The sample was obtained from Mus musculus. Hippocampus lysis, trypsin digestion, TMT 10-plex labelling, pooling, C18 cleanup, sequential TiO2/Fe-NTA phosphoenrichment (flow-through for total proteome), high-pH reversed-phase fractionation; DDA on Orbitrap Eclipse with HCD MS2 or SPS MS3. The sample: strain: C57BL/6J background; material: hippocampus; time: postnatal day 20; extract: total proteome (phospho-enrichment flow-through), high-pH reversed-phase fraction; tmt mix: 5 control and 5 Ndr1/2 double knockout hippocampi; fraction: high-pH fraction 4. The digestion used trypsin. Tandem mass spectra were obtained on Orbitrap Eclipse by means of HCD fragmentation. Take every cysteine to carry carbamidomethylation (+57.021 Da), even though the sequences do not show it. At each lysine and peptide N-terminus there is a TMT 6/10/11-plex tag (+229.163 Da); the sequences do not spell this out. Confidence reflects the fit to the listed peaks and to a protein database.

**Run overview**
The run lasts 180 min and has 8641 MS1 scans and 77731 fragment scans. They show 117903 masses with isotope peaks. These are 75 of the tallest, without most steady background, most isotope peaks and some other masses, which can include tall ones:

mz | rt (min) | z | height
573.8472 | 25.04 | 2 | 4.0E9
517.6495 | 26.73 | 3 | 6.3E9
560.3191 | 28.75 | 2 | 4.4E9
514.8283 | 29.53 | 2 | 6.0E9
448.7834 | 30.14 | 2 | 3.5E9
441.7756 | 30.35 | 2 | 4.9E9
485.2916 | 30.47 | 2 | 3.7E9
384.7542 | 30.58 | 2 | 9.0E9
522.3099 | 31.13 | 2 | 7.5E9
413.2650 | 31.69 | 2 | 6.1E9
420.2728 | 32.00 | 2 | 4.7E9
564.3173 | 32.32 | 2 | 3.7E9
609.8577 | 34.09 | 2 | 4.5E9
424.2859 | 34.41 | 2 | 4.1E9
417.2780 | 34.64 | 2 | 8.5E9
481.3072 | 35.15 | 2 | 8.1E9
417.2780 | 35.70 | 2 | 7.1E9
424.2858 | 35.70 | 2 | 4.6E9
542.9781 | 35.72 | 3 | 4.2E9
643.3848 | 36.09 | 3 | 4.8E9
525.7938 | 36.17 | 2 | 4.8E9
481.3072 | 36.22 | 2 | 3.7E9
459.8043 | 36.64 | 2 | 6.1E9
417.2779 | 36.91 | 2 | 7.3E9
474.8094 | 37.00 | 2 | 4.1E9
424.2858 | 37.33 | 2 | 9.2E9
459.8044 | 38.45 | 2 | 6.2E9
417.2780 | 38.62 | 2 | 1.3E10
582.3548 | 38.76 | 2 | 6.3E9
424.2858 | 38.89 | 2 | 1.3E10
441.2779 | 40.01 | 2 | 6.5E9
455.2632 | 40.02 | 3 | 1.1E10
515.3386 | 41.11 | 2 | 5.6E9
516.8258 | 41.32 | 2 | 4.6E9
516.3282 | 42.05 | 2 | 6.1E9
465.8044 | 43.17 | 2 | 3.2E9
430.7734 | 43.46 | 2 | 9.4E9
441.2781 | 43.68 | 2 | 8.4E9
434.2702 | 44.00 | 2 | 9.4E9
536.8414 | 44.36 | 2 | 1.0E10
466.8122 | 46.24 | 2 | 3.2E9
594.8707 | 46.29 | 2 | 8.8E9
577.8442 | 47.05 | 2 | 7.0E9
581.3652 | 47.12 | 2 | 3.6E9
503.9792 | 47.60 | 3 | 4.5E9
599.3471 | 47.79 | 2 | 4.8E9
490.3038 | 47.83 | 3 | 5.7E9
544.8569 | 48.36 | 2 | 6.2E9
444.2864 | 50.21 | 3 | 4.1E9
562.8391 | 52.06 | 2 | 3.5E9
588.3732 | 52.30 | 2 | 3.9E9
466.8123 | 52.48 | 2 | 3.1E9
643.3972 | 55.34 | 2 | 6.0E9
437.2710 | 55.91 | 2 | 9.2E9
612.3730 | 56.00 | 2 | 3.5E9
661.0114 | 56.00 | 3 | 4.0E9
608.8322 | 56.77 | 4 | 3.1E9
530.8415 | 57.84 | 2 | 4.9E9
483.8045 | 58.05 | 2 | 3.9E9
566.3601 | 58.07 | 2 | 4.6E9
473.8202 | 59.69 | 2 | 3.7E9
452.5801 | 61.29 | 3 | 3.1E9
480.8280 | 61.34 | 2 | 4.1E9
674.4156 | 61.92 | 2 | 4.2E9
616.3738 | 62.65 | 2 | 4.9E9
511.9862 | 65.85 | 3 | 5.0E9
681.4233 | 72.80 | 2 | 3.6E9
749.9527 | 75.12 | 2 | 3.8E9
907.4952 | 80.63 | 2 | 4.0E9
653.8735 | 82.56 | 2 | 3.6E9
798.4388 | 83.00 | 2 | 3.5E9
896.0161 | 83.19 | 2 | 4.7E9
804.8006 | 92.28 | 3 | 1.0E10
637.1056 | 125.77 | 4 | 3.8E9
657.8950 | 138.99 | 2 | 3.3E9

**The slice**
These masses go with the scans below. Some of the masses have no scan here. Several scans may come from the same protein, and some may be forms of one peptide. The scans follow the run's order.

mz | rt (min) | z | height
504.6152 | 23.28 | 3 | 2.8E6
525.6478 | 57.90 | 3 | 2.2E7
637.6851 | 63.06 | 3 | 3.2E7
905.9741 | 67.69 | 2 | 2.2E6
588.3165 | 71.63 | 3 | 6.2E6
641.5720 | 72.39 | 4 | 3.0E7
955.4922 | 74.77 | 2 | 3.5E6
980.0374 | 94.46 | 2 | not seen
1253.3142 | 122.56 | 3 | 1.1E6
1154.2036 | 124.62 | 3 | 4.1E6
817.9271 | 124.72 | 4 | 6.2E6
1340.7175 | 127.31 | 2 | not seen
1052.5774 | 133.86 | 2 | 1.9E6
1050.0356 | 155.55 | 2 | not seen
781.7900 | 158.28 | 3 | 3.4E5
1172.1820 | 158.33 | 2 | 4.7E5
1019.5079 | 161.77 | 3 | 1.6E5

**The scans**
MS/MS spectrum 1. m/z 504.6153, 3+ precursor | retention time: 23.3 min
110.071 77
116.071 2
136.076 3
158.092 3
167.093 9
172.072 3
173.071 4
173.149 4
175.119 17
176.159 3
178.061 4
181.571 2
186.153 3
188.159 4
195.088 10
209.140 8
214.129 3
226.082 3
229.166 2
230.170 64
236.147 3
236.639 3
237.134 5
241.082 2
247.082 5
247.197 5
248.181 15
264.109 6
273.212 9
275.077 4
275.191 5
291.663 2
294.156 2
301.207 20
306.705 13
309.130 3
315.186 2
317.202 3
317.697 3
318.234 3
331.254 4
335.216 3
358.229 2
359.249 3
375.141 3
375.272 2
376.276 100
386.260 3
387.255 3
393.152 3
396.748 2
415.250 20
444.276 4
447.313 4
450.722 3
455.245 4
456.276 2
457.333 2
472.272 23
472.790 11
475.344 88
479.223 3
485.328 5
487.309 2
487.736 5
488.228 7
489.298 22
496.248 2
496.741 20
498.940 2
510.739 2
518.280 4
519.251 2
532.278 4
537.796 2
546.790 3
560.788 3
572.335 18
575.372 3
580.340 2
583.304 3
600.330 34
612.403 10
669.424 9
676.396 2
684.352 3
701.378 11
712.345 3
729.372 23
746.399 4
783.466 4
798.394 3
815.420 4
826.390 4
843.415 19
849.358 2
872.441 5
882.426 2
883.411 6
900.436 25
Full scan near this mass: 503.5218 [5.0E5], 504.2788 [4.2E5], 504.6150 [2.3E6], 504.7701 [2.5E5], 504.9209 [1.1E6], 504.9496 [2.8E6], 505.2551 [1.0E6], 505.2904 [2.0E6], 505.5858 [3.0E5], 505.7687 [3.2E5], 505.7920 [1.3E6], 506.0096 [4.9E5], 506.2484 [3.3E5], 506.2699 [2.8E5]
Matched peaks: 376.276 = y_1, 475.344 = y_2, 612.403 = y_3, 306.705 = y_3++, 669.424 = y_4, 335.216 = y_4++, 783.466 = y_5, 301.207 = b_1, 415.250 = b_2, 472.272 = b_3, 600.330 = b_4, 729.372 = b_5, 843.415 = b_6, 900.436 = b_7, 519.251 = b_8++, 359.249 = y_1-NH3, 457.333 = y_2-H2O, 455.245 = b_3-NH3, 583.304 = b_4-NH3, 712.345 = b_5-NH3, 826.390 = b_6-NH3, 882.426 = b_7-H2O, 883.411 = b_7-NH3, 510.739 = b_8-NH3++, 273.212 = a_1, 387.255 = a_2, 444.276 = a_3, 572.335 = a_4, 701.378 = a_5, 815.420 = a_6, 872.441 = a_7, 498.940 = parent-NH3+++, 167.093 = internal-GH-CO, 172.072 = internal-NG, 195.088 = internal-GH, 209.140 = internal-HV-CO, 237.134 = internal-HV, 294.156 = internal-GHV, 309.130 = internal-NGH, 110.071 = imm(H), 230.170 = intact tag
Top candidate: ANGQENGHVK (confident, 99%)
Source protein: Myristoylated alanine-rich C-kinase substrate (Marcks, P26645)

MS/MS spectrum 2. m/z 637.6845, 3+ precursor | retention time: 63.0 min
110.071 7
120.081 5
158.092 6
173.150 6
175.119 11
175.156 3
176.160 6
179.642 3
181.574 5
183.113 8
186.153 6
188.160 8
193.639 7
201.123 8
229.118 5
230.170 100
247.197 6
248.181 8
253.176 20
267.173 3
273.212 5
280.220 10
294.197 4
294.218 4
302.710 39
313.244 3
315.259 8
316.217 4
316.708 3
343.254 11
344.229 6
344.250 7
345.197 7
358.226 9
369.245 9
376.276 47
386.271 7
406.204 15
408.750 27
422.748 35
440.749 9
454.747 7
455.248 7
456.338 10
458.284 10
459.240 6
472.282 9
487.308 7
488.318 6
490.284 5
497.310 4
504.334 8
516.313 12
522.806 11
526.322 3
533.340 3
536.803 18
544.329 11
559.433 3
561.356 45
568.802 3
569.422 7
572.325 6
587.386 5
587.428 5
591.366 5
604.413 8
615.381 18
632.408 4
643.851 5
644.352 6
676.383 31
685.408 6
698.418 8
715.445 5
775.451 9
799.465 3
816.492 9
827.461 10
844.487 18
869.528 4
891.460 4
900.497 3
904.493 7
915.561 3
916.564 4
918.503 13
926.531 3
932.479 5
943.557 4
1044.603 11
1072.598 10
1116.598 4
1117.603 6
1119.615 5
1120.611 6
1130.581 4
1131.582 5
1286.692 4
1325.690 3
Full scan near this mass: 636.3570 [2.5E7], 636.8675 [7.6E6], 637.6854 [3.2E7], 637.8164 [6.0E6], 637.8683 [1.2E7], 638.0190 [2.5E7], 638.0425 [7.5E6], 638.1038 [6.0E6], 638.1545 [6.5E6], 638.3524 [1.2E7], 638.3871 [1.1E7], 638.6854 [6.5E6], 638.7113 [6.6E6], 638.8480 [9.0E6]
Matched peaks: 376.276 = y_1, 504.334 = y_2, 561.356 = y_3, 676.383 = y_4, 775.451 = y_5, 904.493 = y_6, 386.271 = b_1, 193.639 = b_1++, 533.340 = b_2, 267.173 = b_2++, 632.408 = b_3, 316.708 = b_3++, 454.747 = b_5++, 568.802 = b_7++, 487.308 = y_2-NH3, 544.329 = y_3-NH3, 516.313 = b_2-NH3, 615.381 = b_3-NH3, 715.445 = b_4-CH4SO, 844.487 = b_5-CH4SO, 891.460 = b_5-NH3, 943.557 = b_6-CH4SO, 1072.598 = b_7-CH4SO, 1286.692 = b_9-CH4SO, 604.413 = a_3, 120.081 = imm(F), 230.170 = intact tag, 455.248 = b_5++ iso1
Top candidate: RFVM[Oxidation]EVEVDGQK (confident, 99%)
Source protein: Interleukin enhancer-binding factor 3 (Ilf3, Q9Z1X4) (or a close relative)
Likely interfering peptide: LLIQGDSSGR/2 at m/z 637.87, with 175.119 = y_1, 406.204 = y_4, 456.338 = b_2, 569.422 = b_3, 869.528 = b_6, 932.479 = y_9

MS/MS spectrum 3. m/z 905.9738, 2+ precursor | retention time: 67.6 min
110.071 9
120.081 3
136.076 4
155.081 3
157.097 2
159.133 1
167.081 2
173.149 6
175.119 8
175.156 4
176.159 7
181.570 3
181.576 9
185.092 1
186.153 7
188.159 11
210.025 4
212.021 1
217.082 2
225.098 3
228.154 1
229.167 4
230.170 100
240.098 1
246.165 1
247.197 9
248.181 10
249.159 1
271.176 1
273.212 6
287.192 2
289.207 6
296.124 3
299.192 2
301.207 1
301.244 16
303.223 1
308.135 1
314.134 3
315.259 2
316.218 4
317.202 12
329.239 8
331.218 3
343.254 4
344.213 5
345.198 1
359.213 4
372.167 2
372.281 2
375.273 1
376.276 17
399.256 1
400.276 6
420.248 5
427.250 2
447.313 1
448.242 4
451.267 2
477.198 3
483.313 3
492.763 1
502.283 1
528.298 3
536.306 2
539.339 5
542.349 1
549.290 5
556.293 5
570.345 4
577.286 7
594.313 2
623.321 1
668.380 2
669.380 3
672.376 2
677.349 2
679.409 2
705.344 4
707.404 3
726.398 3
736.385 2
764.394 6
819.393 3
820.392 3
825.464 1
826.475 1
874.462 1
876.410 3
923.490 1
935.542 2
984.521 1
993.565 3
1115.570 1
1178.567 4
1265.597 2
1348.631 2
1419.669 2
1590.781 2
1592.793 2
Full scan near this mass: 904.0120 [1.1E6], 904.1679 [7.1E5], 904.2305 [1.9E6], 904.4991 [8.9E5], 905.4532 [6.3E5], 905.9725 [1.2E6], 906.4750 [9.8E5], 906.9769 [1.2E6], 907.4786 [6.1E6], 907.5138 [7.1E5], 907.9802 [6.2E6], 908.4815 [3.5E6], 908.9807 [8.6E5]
Matched peaks: 376.276 = y_1, 539.339 = y_2, 668.380 = y_3, 935.542 = y_6, 317.202 = b_1, 448.242 = b_2, 577.286 = b_3, 705.344 = b_4, 819.393 = b_5, 876.410 = b_6, 289.207 = a_1, 420.248 = a_2, 549.290 = a_3, 677.349 = a_4, 136.076 = imm(Y), 230.170 = intact tag, 820.392 = b_5 iso1
Top candidate: SMEQNGPGLEYK (confident, 99%)
Source protein: Neural cell adhesion molecule L1-like protein (Chl1, P70232)

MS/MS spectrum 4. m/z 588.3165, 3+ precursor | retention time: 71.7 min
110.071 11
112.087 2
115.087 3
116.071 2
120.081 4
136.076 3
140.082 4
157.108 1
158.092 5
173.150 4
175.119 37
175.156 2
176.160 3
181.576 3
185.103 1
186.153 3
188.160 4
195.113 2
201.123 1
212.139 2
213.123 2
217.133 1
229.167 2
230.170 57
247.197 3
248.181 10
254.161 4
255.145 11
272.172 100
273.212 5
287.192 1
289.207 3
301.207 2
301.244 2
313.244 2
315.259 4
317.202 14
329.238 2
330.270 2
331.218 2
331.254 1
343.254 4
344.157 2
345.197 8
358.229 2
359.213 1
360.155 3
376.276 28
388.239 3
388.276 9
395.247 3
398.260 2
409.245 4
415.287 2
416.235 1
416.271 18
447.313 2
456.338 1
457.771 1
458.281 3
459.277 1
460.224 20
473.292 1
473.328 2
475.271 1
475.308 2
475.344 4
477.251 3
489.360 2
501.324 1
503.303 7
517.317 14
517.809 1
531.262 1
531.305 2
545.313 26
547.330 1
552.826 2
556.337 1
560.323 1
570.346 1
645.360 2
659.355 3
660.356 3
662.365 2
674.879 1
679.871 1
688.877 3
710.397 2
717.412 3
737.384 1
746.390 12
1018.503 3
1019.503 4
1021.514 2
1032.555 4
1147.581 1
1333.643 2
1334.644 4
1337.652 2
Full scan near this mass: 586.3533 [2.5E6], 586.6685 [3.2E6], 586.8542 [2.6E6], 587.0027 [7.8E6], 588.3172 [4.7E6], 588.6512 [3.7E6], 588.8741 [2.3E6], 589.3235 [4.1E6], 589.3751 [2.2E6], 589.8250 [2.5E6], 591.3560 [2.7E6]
Matched peaks: 175.119 = y_1, 272.172 = y_2, 345.197 = b_1, 460.224 = b_2, 409.245 = b_3++, 457.771 = b_4++, 531.305 = b_5++, 645.360 = b_7++, 688.877 = b_8++, 746.390 = b_9++, 157.108 = y_1-H2O, 158.092 = y_1-NH3, 254.161 = y_2-H2O, 255.145 = y_2-NH3, 679.871 = b_8-H2O++, 737.384 = b_9-H2O++, 317.202 = a_1, 360.155 = internal-PFD, 570.346 = internal-DKP, 717.412 = internal-DKPF, 112.087 = imm(R-NH3), 120.081 = imm(F), 230.170 = intact tag
Top candidate: DDKPFDLSDPR (confident, 99%)
Source protein: Neural cell adhesion molecule L1-like protein (Chl1, P70232)

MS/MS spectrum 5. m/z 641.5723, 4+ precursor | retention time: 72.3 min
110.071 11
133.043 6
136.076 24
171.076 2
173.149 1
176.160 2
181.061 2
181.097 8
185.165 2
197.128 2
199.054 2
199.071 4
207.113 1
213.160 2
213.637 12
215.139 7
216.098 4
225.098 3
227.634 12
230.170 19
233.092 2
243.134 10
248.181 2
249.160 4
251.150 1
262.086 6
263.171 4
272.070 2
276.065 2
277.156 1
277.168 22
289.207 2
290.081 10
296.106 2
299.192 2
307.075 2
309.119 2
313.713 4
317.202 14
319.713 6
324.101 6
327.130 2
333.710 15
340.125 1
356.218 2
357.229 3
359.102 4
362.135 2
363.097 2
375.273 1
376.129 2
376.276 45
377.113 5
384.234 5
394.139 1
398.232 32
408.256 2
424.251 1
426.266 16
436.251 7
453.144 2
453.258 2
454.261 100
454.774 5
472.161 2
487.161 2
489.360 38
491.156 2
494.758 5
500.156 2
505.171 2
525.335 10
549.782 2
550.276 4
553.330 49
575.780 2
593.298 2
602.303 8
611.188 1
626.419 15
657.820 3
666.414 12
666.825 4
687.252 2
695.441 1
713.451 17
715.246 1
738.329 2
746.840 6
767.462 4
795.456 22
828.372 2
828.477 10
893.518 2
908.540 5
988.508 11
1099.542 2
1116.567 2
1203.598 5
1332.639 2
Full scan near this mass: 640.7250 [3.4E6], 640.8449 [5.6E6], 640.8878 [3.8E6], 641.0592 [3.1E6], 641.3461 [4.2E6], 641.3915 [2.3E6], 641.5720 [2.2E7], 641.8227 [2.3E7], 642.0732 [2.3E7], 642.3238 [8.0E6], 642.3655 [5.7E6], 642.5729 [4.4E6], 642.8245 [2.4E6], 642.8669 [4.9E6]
Matched peaks: 376.276 = y_1, 489.360 = y_2, 626.419 = y_3, 313.713 = y_3++, 713.451 = y_4, 357.229 = y_4++, 828.477 = y_5, 988.508 = y_6, 494.758 = y_6++, 1116.567 = y_7, 1203.598 = y_8, 602.303 = y_8++, 1332.639 = y_9, 666.825 = y_9++, 746.840 = y_10++, 828.372 = y_11++, 317.202 = b_1, 454.261 = b_2, 227.634 = b_2++, 553.330 = b_3, 277.168 = b_3++, 666.414 = b_4, 333.710 = b_4++, 795.456 = b_5, 398.232 = b_5++, 908.540 = b_6, 454.774 = b_6++, 695.441 = y_4-H2O, 1099.542 = y_7-NH3, 549.782 = y_7-H2O++, 550.276 = y_7-NH3++, 593.298 = y_8-H2O++, 657.820 = y_9-H2O++, 738.329 = y_10-NH3++, 436.251 = b_2-H2O, 289.207 = a_1, 426.266 = a_2, 525.335 = a_3, 767.462 = a_5, 185.165 = internal-VL-CO, 213.160 = internal-VL, 215.139 = internal-LE-CO, 216.098 = internal-SQ, 225.098 = internal-SH, 243.134 = internal-LE, 249.160 = internal-LY-CO, 251.150 = internal-HL, 262.086 = internal-CE-CO, 272.070 = internal-CE-H2O, 276.065 = internal-CD, 277.156 = internal-LY, 290.081 = internal-CE, 296.106 = internal-YC-CO, 324.101 = internal-YC, 340.125 = internal-DSH, 356.218 = internal-LEL, 359.102 = internal-CES-H2O, 363.097 = internal-CDS, 376.129 = internal-SQC, 377.113 = internal-CES, 453.144 = internal-YCE, 491.156 = internal-SQCD, 500.156 = internal-CDSH, 505.171 = internal-CESQ, 110.071 = imm(H), 133.043 = imm(C(cam)), 136.076 = imm(Y), 230.170 = intact tag
Top candidate: SHVLELYCESQCDSHLK (confident, 99%)
Source protein: Neural cell adhesion molecule L1-like protein (Chl1, P70232)

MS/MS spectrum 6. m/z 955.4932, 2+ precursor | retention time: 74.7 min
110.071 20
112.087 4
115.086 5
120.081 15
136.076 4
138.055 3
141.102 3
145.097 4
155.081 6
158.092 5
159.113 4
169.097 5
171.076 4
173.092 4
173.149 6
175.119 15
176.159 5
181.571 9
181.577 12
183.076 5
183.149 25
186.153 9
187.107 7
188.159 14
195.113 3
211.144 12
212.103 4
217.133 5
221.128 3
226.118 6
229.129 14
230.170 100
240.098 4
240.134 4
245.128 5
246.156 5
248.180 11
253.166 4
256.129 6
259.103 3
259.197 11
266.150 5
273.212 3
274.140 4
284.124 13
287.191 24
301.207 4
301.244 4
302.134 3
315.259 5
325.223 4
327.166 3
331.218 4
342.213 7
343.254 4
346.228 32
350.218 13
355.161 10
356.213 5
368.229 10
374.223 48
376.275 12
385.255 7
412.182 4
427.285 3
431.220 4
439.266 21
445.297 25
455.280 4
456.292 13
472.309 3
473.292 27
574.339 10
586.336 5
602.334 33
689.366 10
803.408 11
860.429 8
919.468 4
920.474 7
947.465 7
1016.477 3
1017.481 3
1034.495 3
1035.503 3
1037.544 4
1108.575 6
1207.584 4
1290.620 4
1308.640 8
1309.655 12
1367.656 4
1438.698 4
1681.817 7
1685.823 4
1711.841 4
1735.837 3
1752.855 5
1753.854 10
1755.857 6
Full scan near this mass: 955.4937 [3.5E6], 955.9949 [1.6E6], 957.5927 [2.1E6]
Matched peaks: 246.156 = y_2, 456.292 = y_4, 287.191 = b_1, 374.223 = b_2, 473.292 = b_3, 602.334 = b_4, 689.366 = b_5, 803.408 = b_6, 860.429 = b_7, 947.465 = b_8, 1034.495 = b_9, 229.129 = y_2-NH3, 342.213 = y_3-NH3, 439.266 = y_4-NH3, 586.336 = y_5-NH3, 356.213 = b_2-H2O, 455.280 = b_3-H2O, 1016.477 = b_9-H2O, 259.197 = a_1, 346.228 = a_2, 445.297 = a_3, 574.339 = a_4, 919.468 = a_8, 256.129 = internal-TAT-H2O, 259.103 = internal-SNG, 274.140 = internal-TAT, 112.087 = imm(R-NH3), 120.081 = imm(F), 230.170 = intact tag, 1017.481 = b_9-H2O iso1, 1035.503 = b_9 iso1
Top candidate: GSVESNGSSTATFPLRA (confident, 99%)
Source protein: Neural cell adhesion molecule L1-like protein (Chl1, P70232)

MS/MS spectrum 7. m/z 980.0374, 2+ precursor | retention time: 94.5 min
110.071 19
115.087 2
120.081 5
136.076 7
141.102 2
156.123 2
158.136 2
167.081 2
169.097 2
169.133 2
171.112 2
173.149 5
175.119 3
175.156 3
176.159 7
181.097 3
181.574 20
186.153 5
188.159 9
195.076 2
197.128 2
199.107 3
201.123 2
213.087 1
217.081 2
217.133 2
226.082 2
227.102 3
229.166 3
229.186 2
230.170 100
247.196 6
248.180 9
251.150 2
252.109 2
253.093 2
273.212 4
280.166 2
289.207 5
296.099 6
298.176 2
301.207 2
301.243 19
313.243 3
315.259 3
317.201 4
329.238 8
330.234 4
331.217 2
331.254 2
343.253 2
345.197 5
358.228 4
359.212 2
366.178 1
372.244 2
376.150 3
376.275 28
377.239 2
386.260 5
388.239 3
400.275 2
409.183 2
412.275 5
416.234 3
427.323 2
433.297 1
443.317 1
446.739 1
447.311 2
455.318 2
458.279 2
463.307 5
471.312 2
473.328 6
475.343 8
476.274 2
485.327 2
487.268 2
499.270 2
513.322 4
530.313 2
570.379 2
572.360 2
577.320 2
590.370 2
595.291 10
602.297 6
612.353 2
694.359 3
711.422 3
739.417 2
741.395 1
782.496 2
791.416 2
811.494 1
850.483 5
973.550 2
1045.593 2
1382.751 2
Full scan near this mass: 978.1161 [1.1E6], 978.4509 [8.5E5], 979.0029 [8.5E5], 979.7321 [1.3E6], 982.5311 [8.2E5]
Matched peaks: 376.275 = y_1, 475.343 = y_2, 590.370 = y_3, 850.483 = y_5, 329.238 = b_1, 476.274 = b_2, 577.320 = b_3, 572.360 = y_3-H2O, 412.275 = b_2-CH4SO, 513.322 = b_3-CH4SO, 711.422 = b_5-CH4SO, 973.550 = b_7-CH4SO, 301.243 = a_1, 136.076 = imm(Y), 230.170 = intact tag
Top candidate: VM[Oxidation]TPTVYAPYDVK at M+1 (tentative, 50%) / other (tentative, 50%)
Source protein: Neural cell adhesion molecule L1-like protein (Chl1, P70232), if the peptide is right

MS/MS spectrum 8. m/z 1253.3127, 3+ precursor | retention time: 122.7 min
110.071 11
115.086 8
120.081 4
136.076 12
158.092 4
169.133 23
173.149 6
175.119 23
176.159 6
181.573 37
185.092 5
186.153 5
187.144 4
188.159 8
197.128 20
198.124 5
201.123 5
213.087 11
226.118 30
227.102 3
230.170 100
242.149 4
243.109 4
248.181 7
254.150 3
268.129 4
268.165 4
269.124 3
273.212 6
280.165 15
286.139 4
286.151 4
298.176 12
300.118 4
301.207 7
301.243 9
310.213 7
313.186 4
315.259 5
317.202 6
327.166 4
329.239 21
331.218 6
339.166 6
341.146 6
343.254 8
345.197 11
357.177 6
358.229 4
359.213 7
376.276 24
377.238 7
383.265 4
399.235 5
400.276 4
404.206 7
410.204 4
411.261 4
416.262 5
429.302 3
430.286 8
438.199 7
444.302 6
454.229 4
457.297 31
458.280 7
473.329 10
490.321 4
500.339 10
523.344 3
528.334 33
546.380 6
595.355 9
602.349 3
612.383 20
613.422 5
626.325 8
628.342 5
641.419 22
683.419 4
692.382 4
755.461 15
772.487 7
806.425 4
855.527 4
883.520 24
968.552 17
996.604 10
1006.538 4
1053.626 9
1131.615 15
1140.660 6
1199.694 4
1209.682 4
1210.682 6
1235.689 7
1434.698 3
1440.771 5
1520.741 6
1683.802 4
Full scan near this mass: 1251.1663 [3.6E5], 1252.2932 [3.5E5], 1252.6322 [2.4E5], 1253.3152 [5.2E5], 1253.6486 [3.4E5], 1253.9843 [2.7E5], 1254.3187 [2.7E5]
Matched peaks: 175.119 = y_1, 416.262 = y_3, 612.383 = y_5, 683.419 = y_6, 968.552 = y_9, 1131.615 = y_10, 329.239 = b_1, 457.297 = b_2, 528.334 = b_3, 641.419 = b_4, 755.461 = b_5, 883.520 = b_6, 996.604 = b_7, 1053.626 = b_8, 1140.660 = b_9, 158.092 = y_1-NH3, 286.151 = y_2-NH3, 399.235 = y_3-NH3, 595.355 = y_5-NH3, 1209.682 = b_10-H2O, 301.243 = a_1, 429.302 = a_2, 500.339 = a_3, 613.422 = a_4, 855.527 = a_6, 268.129 = internal-PST-H2O, 268.165 = internal-APV, 280.165 = internal-PVT-H2O, 286.139 = internal-PST, 298.176 = internal-PVT, 300.118 = internal-SPD, 310.213 = internal-PVI, 313.186 = internal-QAI, 341.146 = internal-DPQ, 357.177 = internal-PSTA, 411.261 = internal-PVTL, 438.199 = internal-PDPQ, 454.229 = internal-PSTAP, 136.076 = imm(Y), 230.170 = intact tag, 1210.682 = b_10-H2O iso1
Top candidate: VQAINQLGSSPDPQPVTLYSGEDYPSTAPVIQR at M+1 (fairly confident, 90%)
Source protein: Neural cell adhesion molecule L1-like protein (Chl1, P70232)

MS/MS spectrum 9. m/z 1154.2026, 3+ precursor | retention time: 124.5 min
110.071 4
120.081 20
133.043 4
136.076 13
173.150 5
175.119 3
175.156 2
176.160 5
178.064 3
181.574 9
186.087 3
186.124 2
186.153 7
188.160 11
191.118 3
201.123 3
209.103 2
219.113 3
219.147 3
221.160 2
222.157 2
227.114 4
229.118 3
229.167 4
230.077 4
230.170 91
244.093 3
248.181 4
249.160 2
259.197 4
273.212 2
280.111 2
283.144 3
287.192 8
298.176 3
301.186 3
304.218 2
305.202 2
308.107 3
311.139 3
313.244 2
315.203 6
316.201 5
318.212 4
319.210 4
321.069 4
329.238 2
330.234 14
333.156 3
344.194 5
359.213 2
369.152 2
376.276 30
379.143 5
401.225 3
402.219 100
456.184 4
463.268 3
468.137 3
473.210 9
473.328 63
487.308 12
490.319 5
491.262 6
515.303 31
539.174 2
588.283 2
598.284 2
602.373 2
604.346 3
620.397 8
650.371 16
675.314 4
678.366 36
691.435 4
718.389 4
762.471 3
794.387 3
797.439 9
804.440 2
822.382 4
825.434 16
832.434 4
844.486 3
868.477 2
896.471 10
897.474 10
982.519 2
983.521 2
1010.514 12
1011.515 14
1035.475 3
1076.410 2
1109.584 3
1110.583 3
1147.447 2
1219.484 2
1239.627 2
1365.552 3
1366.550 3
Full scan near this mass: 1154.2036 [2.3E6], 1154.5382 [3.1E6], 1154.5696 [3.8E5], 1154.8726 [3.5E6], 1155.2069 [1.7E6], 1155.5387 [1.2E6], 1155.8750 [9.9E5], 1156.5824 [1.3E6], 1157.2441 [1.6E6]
Matched peaks: 376.276 = y_1, 473.328 = y_2, 620.397 = y_3, 691.435 = y_4, 762.471 = y_5, 287.192 = b_1, 402.219 = b_2, 515.303 = b_3, 678.366 = b_4, 825.434 = b_5, 896.471 = b_6, 1010.514 = b_7, 1109.584 = b_8, 259.197 = a_1, 487.308 = a_3, 650.371 = a_4, 797.439 = a_5, 868.477 = a_6, 982.519 = a_7, 186.087 = internal-AN, 191.118 = internal-FA-CO, 201.123 = internal-DL-CO, 219.113 = internal-FA, 229.118 = internal-DL, 230.077 = internal-ND, 244.093 = internal-EN, 280.111 = internal-CF-CO, 283.144 = internal-YF-CO, 308.107 = internal-CF, 311.139 = internal-YF, 321.069 = internal-CC, 333.156 = internal-FAN, 379.143 = internal-CFA, 468.137 = internal-CCF, 473.210 = internal-NDSR, 539.174 = internal-CCFA, 120.081 = imm(F), 133.043 = imm(C(cam)), 136.076 = imm(Y), 230.170 = intact tag, 897.474 = b_6 iso1, 983.521 = a_7 iso1, 1011.515 = b_7 iso1, 1110.583 = b_8 iso1
Top candidate: GDLYFANVEENDSRNDYCCFAAFPK (confident, 99%)
Source protein: Neural cell adhesion molecule L1-like protein (Chl1, P70232)

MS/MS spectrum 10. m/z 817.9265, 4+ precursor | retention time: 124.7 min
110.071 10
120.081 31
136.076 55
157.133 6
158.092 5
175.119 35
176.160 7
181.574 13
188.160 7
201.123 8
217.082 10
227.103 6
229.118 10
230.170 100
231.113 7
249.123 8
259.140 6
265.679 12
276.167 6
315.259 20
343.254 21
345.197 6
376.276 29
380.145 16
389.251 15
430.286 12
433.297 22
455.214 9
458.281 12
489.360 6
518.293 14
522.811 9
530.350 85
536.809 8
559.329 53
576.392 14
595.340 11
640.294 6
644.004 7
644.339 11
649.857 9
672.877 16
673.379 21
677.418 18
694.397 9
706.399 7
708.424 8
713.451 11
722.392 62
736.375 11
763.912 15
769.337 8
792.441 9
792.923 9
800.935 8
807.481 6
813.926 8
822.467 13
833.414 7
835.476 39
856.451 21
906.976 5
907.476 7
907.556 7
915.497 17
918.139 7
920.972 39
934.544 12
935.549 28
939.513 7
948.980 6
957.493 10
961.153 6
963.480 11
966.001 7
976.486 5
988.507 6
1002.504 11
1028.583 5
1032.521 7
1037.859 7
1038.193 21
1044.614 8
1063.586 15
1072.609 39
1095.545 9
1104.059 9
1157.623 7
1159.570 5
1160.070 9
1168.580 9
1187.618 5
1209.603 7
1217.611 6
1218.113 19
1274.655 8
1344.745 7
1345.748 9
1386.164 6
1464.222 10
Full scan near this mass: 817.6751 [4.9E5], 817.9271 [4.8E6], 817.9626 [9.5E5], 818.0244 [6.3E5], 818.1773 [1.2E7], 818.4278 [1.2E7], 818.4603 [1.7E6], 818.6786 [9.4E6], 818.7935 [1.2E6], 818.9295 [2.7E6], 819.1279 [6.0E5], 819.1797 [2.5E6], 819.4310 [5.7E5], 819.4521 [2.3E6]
Matched peaks: 175.119 = y_1, 276.167 = y_2, 389.251 = y_3, 518.293 = y_4, 833.414 = y_6, 1344.745 = y_9, 672.877 = y_9++, 644.004 = y_14+++, 1217.611 = y_18++, 343.254 = b_1, 430.286 = b_2, 559.329 = b_3, 722.392 = b_4, 835.476 = b_5, 934.544 = b_6, 1063.586 = b_7, 158.092 = y_1-NH3, 259.140 = y_2-NH3, 1159.570 = y_17-NH3++, 1002.504 = b_15-H2O++, 315.259 = a_1, 694.397 = a_4, 807.481 = a_5, 380.145 = internal-SEY, 120.081 = imm(F), 136.076 = imm(Y), 230.170 = intact tag, 644.339 = y_14+++ iso1, 673.379 = y_9++ iso1, 1160.070 = y_17-NH3++ iso1, 1345.748 = y_9 iso1
Top candidate: ISEYIVEFEGNREEPGKWEELTR (confident, 99%)
Source protein: Neural cell adhesion molecule L1-like protein (Chl1, P70232)
Likely interfering peptide: VEHINLHPELDGQEYVVEFDFPGK/4 at m/z 818.18, with 376.276 = y_1, 433.297 = y_2, 458.281 = b_2, 530.350 = y_3, 595.340 = b_3, 677.418 = y_4, 708.424 = b_4, 792.441 = y_5, 822.467 = b_5, 935.549 = b_6, 939.513 = y_6, 1072.609 = b_7

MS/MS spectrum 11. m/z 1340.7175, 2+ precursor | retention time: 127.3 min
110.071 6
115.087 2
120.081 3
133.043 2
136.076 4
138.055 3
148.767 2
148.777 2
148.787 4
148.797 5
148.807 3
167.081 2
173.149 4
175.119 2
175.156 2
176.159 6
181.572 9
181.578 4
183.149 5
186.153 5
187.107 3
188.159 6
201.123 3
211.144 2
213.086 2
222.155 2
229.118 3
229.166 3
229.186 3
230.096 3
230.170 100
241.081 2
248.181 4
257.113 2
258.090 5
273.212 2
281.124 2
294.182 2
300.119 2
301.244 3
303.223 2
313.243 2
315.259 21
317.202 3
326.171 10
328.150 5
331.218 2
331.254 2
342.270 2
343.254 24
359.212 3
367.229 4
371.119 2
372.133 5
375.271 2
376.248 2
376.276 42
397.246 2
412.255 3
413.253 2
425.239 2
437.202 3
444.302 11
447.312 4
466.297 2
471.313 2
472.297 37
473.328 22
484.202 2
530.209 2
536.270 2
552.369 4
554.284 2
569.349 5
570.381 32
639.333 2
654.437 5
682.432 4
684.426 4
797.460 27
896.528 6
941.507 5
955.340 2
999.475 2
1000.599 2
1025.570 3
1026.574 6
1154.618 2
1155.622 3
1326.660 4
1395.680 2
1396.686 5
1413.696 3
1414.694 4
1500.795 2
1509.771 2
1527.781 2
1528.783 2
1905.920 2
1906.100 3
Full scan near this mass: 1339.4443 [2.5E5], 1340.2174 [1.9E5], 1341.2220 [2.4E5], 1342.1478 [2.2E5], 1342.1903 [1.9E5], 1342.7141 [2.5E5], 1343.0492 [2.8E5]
Matched peaks: 376.276 = y_1, 473.328 = y_2, 570.381 = y_3, 684.426 = y_4, 941.507 = y_6, 343.254 = b_1, 472.297 = b_2, 569.349 = b_3, 682.432 = b_4, 797.460 = b_5, 896.528 = b_6, 1025.570 = b_7, 1154.618 = b_8, 1326.660 = b_10, 1413.696 = b_11, 552.369 = y_3-H2O, 1395.680 = b_11-H2O, 315.259 = a_1, 444.302 = a_2, 654.437 = a_4, 183.149 = internal-PI-CO, 201.123 = internal-SI, 211.144 = internal-PI, 229.118 = internal-ID, 230.096 = internal-PC-CO, 258.090 = internal-PC, 326.171 = internal-PID, 372.133 = internal-PCN, 425.239 = internal-PIDV, 554.284 = internal-PIDVE, 133.043 = imm(C(cam)), 230.170 = intact tag, 1026.574 = b_7 iso1, 1155.622 = b_8 iso1, 1396.686 = b_11-H2O iso1, 1414.694 = b_11 iso1
Top candidate: IEPIDVEEGDSIVLPCNPPK at M+1 (confident, 99%)
Source protein: Neural cell adhesion molecule L1-like protein (Chl1, P70232)

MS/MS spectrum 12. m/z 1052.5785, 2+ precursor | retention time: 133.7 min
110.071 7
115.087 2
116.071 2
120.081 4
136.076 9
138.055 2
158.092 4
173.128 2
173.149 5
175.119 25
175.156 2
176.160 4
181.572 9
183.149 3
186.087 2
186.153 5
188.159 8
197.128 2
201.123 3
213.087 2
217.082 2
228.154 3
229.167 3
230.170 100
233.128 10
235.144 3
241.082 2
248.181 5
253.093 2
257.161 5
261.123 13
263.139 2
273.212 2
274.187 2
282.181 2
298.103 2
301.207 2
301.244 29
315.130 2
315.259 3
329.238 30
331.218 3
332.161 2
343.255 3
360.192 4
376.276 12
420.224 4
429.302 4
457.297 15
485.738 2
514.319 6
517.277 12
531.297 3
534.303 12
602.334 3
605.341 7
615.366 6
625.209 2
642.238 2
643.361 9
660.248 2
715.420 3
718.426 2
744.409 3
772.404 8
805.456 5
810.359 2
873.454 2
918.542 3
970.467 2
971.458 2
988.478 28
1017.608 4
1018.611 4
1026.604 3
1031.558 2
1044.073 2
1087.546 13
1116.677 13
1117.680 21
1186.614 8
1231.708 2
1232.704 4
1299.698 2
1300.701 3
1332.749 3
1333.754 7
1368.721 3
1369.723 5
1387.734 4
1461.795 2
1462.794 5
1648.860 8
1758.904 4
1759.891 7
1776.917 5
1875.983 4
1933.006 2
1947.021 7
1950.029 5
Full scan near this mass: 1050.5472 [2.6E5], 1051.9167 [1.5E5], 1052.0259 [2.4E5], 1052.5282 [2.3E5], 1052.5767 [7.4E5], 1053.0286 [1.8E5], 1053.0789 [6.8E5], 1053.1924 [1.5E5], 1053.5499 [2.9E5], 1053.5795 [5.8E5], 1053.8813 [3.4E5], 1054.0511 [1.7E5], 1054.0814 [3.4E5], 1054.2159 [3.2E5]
Matched peaks: 175.119 = y_1, 274.187 = y_2, 534.303 = y_4, 605.341 = y_5, 718.426 = y_6, 805.456 = y_7, 918.542 = y_8, 1017.608 = y_9, 1116.677 = y_10, 1231.708 = y_11, 1332.749 = y_12, 1461.795 = y_13, 329.238 = b_1, 457.297 = b_2, 514.319 = b_3, 643.361 = b_4, 772.404 = b_5, 873.454 = b_6, 988.478 = b_7, 1087.546 = b_8, 1186.614 = b_9, 1299.698 = b_10, 158.092 = y_1-NH3, 257.161 = y_2-NH3, 420.224 = y_3-NH3, 517.277 = y_4-NH3, 1758.904 = y_16-NH3, 970.467 = b_7-H2O, 971.458 = b_7-NH3, 1368.721 = b_11-H2O, 301.244 = a_1, 429.302 = a_2, 615.366 = a_4, 744.409 = a_5, 1044.073 = parent-NH3++, 173.128 = internal-LS-CO, 186.087 = internal-QG, 201.123 = internal-LS, 217.082 = internal-TD, 233.128 = internal-PY-CO, 235.144 = internal-YV-CO, 261.123 = internal-PY, 263.139 = internal-YV, 282.181 = internal-LAP, 315.130 = internal-QGE, 332.161 = internal-APY, 360.192 = internal-PYV, 136.076 = imm(Y), 230.170 = intact tag, 1018.611 = y_9 iso1, 1300.701 = b_10 iso1
Top candidate: VQGEETDVVLSLAPYVR (confident, 99%)
Source protein: Neural cell adhesion molecule L1-like protein (Chl1, P70232)
Likely interfering peptide: VSDAISTQYPVVDHEFDAVVVGAGGAGLR/3 at m/z 1053.55, with 531.297 = b_3, 602.334 = b_4, 715.420 = b_5, 1026.604 = y_12, 1031.558 = b_8

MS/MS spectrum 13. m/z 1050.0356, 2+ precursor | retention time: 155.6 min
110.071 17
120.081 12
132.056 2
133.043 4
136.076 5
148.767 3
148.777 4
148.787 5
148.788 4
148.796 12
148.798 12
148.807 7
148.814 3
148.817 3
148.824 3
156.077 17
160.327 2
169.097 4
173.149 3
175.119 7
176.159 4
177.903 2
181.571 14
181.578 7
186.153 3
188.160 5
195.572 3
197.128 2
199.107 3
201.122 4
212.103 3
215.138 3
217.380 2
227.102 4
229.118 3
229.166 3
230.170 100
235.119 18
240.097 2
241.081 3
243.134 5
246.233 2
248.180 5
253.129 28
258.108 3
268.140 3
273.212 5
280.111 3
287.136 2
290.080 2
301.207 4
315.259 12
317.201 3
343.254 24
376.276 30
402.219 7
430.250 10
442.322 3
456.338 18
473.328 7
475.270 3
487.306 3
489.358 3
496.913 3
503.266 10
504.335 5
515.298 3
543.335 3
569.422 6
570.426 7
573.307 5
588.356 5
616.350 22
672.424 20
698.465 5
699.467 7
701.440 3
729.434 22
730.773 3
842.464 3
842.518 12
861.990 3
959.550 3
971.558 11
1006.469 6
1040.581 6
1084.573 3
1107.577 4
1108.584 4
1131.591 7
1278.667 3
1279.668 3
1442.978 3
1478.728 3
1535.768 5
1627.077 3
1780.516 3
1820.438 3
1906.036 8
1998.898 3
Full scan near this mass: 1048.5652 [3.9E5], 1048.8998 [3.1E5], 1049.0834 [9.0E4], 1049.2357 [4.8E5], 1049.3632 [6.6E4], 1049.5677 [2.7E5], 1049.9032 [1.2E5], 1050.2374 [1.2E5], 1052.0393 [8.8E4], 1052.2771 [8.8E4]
Matched peaks: 156.077 = y_1, 253.129 = y_2, 402.219 = b_2, 503.266 = b_3, 616.350 = b_4, 729.434 = b_5, 842.518 = b_6, 971.558 = b_7, 1131.591 = b_8, 1278.667 = b_9, 1478.728 = b_11, 1535.768 = b_12, 235.119 = y_2-H2O, 475.270 = a_3, 588.356 = a_4, 701.440 = a_5, 240.097 = internal-AEG-H2O, 258.108 = internal-AEG, 110.071 = imm(H), 120.081 = imm(F), 133.043 = imm(C(cam)), 230.170 = intact tag, 1279.668 = b_9 iso1
Top candidate: GDTLLLECFAEGLPTPH (confident, 99%)
Source protein: Neural cell adhesion molecule L1-like protein (Chl1, P70232)

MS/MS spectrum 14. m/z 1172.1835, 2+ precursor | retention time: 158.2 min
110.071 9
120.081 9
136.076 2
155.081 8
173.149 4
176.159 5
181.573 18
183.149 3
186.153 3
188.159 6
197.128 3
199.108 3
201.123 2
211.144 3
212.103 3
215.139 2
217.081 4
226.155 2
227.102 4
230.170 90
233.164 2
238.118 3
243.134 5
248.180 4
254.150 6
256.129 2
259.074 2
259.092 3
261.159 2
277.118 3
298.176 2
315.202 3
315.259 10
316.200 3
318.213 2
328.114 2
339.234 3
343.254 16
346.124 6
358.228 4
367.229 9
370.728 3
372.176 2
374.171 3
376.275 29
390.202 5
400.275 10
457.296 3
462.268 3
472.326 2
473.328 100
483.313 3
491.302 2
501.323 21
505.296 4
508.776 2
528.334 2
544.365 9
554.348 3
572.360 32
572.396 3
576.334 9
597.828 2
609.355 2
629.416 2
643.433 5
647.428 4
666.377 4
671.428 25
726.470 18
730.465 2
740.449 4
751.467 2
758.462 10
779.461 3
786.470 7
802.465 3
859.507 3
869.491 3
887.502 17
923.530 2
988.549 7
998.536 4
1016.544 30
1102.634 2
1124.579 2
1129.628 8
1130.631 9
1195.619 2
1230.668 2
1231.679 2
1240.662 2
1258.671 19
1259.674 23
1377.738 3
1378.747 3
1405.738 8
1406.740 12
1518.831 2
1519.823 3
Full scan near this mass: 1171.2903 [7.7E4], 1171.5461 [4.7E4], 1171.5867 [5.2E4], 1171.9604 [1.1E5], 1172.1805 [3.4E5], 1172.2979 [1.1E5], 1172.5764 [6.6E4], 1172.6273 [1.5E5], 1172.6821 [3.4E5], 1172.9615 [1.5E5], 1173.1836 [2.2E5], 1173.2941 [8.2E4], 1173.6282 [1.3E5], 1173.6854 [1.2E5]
Matched peaks: 376.275 = y_1, 473.328 = y_2, 572.396 = y_3, 629.416 = y_4, 726.470 = y_5, 343.254 = b_1, 400.275 = b_2, 501.323 = b_3, 572.360 = b_4, 671.428 = b_5, 758.462 = b_6, 887.502 = b_7, 1016.544 = b_8, 1129.628 = b_9, 1258.671 = b_10, 1405.738 = b_11, 1518.831 = b_12, 483.313 = b_3-H2O, 554.348 = b_4-H2O, 740.449 = b_6-H2O, 869.491 = b_7-H2O, 998.536 = b_8-H2O, 1240.662 = b_10-H2O, 315.259 = a_1, 544.365 = a_4, 643.433 = a_5, 730.465 = a_6, 859.507 = a_7, 988.549 = a_8, 1230.668 = a_10, 1377.738 = a_11, 155.081 = internal-PG, 197.128 = internal-VP, 215.139 = internal-EI-CO, 217.081 = internal-SE, 233.164 = internal-FI-CO, 243.134 = internal-EI, 254.150 = internal-VPG, 259.092 = internal-EE, 261.159 = internal-FI, 277.118 = internal-EF, 328.114 = internal-SEE-H2O, 346.124 = internal-SEE, 372.176 = internal-EEI, 390.202 = internal-IEF, 120.081 = imm(F), 230.170 = intact tag, 1130.631 = b_9 iso1, 1231.679 = a_10 iso1, 1259.674 = b_10 iso1, 1378.747 = a_11 iso1, 1406.740 = b_11 iso1, 1519.823 = b_12 iso1
Top candidate: LGTAVSEEIEFIVPGVPK (confident, 99%)
Source protein: Neural cell adhesion molecule L1-like protein (Chl1, P70232)

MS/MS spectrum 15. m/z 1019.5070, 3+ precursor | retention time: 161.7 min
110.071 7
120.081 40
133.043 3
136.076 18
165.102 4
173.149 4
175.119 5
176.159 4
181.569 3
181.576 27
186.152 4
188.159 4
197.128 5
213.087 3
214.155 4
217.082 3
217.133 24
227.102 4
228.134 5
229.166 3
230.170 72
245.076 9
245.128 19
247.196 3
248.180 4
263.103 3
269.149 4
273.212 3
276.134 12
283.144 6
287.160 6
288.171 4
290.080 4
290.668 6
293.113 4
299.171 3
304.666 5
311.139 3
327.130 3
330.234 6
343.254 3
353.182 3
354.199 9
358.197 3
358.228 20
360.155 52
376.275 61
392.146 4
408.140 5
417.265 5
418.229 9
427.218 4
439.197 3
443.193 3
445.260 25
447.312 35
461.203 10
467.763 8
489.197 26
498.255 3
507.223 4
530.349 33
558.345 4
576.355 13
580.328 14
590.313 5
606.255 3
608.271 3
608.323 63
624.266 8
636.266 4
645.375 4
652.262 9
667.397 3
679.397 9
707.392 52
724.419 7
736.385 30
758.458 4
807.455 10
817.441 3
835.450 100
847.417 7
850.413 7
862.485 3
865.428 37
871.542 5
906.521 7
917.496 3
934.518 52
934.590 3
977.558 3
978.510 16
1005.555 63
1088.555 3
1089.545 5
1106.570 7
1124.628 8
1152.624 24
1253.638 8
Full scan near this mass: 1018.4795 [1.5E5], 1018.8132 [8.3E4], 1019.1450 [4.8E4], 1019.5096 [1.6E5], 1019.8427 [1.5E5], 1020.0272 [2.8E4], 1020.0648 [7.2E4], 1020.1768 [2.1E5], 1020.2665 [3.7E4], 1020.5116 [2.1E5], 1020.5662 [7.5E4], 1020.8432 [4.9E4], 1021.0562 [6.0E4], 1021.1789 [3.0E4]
Matched peaks: 376.275 = y_1, 447.312 = y_2, 576.355 = y_3, 736.385 = y_4, 865.428 = y_5, 978.510 = y_6, 1106.570 = y_7, 1253.638 = y_8, 358.228 = b_1, 445.260 = b_2, 608.323 = b_3, 707.392 = b_4, 835.450 = b_5, 934.518 = b_6, 1005.555 = b_7, 1152.624 = b_8, 558.345 = y_3-H2O, 847.417 = y_5-H2O, 1088.555 = y_7-H2O, 1089.545 = y_7-NH3, 590.313 = b_3-H2O, 817.441 = b_5-H2O, 917.496 = b_6-NH3, 330.234 = a_1, 417.265 = a_2, 580.328 = a_3, 679.397 = a_4, 807.455 = a_5, 906.521 = a_6, 977.558 = a_7, 1124.628 = a_8, 217.082 = internal-DE-CO, 217.133 = internal-FP-CO, 228.134 = internal-VQ, 245.076 = internal-DE, 245.128 = internal-FP, 263.103 = internal-FD, 276.134 = internal-FQ, 283.144 = internal-YF-CO, 290.080 = internal-EC, 293.113 = internal-EY, 299.171 = internal-QVA, 311.139 = internal-YF, 360.155 = internal-PFD, 392.146 = internal-FDE, 408.140 = internal-DEY, 439.197 = internal-YFQ, 489.197 = internal-PFDE, 507.223 = internal-FPFD, 652.262 = internal-PFDEY, 120.081 = imm(F), 133.043 = imm(C(cam)), 136.076 = imm(Y), 230.170 = intact tag
Top candidate: QSYVQVAFPFDEYFQIECEAK (confident, 99%)
Source protein: Neural cell adhesion molecule L1-like protein (Chl1, P70232)

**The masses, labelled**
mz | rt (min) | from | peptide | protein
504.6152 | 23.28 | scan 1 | ANGQENGHVK | Marcks
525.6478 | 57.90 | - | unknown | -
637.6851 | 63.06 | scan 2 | RFVM[Oxidation]EVEVDGQK | Ilf3 (or a close relative)
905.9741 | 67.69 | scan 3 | SMEQNGPGLEYK | Chl1
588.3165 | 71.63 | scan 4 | DDKPFDLSDPR | Chl1
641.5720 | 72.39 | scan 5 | SHVLELYCESQCDSHLK | Chl1
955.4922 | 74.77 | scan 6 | GSVESNGSSTATFPLRA | Chl1
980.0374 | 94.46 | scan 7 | VM[Oxidation]TPTVYAPYDVK at M+1 (uncertain) | Chl1, if the peptide is right
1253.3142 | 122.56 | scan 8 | VQAINQLGSSPDPQPVTLYSGEDYPSTAPVIQR at M+1 | Chl1
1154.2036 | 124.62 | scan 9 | GDLYFANVEENDSRNDYCCFAAFPK | Chl1
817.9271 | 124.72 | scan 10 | ISEYIVEFEGNREEPGKWEELTR | Chl1
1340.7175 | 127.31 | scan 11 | IEPIDVEEGDSIVLPCNPPK at M+1 | Chl1
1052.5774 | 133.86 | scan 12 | VQGEETDVVLSLAPYVR | Chl1
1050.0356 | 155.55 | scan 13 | GDTLLLECFAEGLPTPH | Chl1
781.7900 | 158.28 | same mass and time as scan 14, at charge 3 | LGTAVSEEIEFIVPGVPK | Chl1
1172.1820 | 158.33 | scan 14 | LGTAVSEEIEFIVPGVPK | Chl1
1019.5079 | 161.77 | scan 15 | QSYVQVAFPFDEYFQIECEAK | Chl1

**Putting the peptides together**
- Scans 3, 4, 5, 6, 8, 9, 10, 11, 12, 13, 14 and 15: 12 peptides of Neural cell adhesion molecule L1-like protein (Chl1, P70232). These scans cover residues 40-60, 72-82, 115-132, 138-157, 186-210, 255-271, 529-545, 642-681, 737-748, 785-817 and 1193-1209 of its 1209 residues. Scan 7 may belong here too.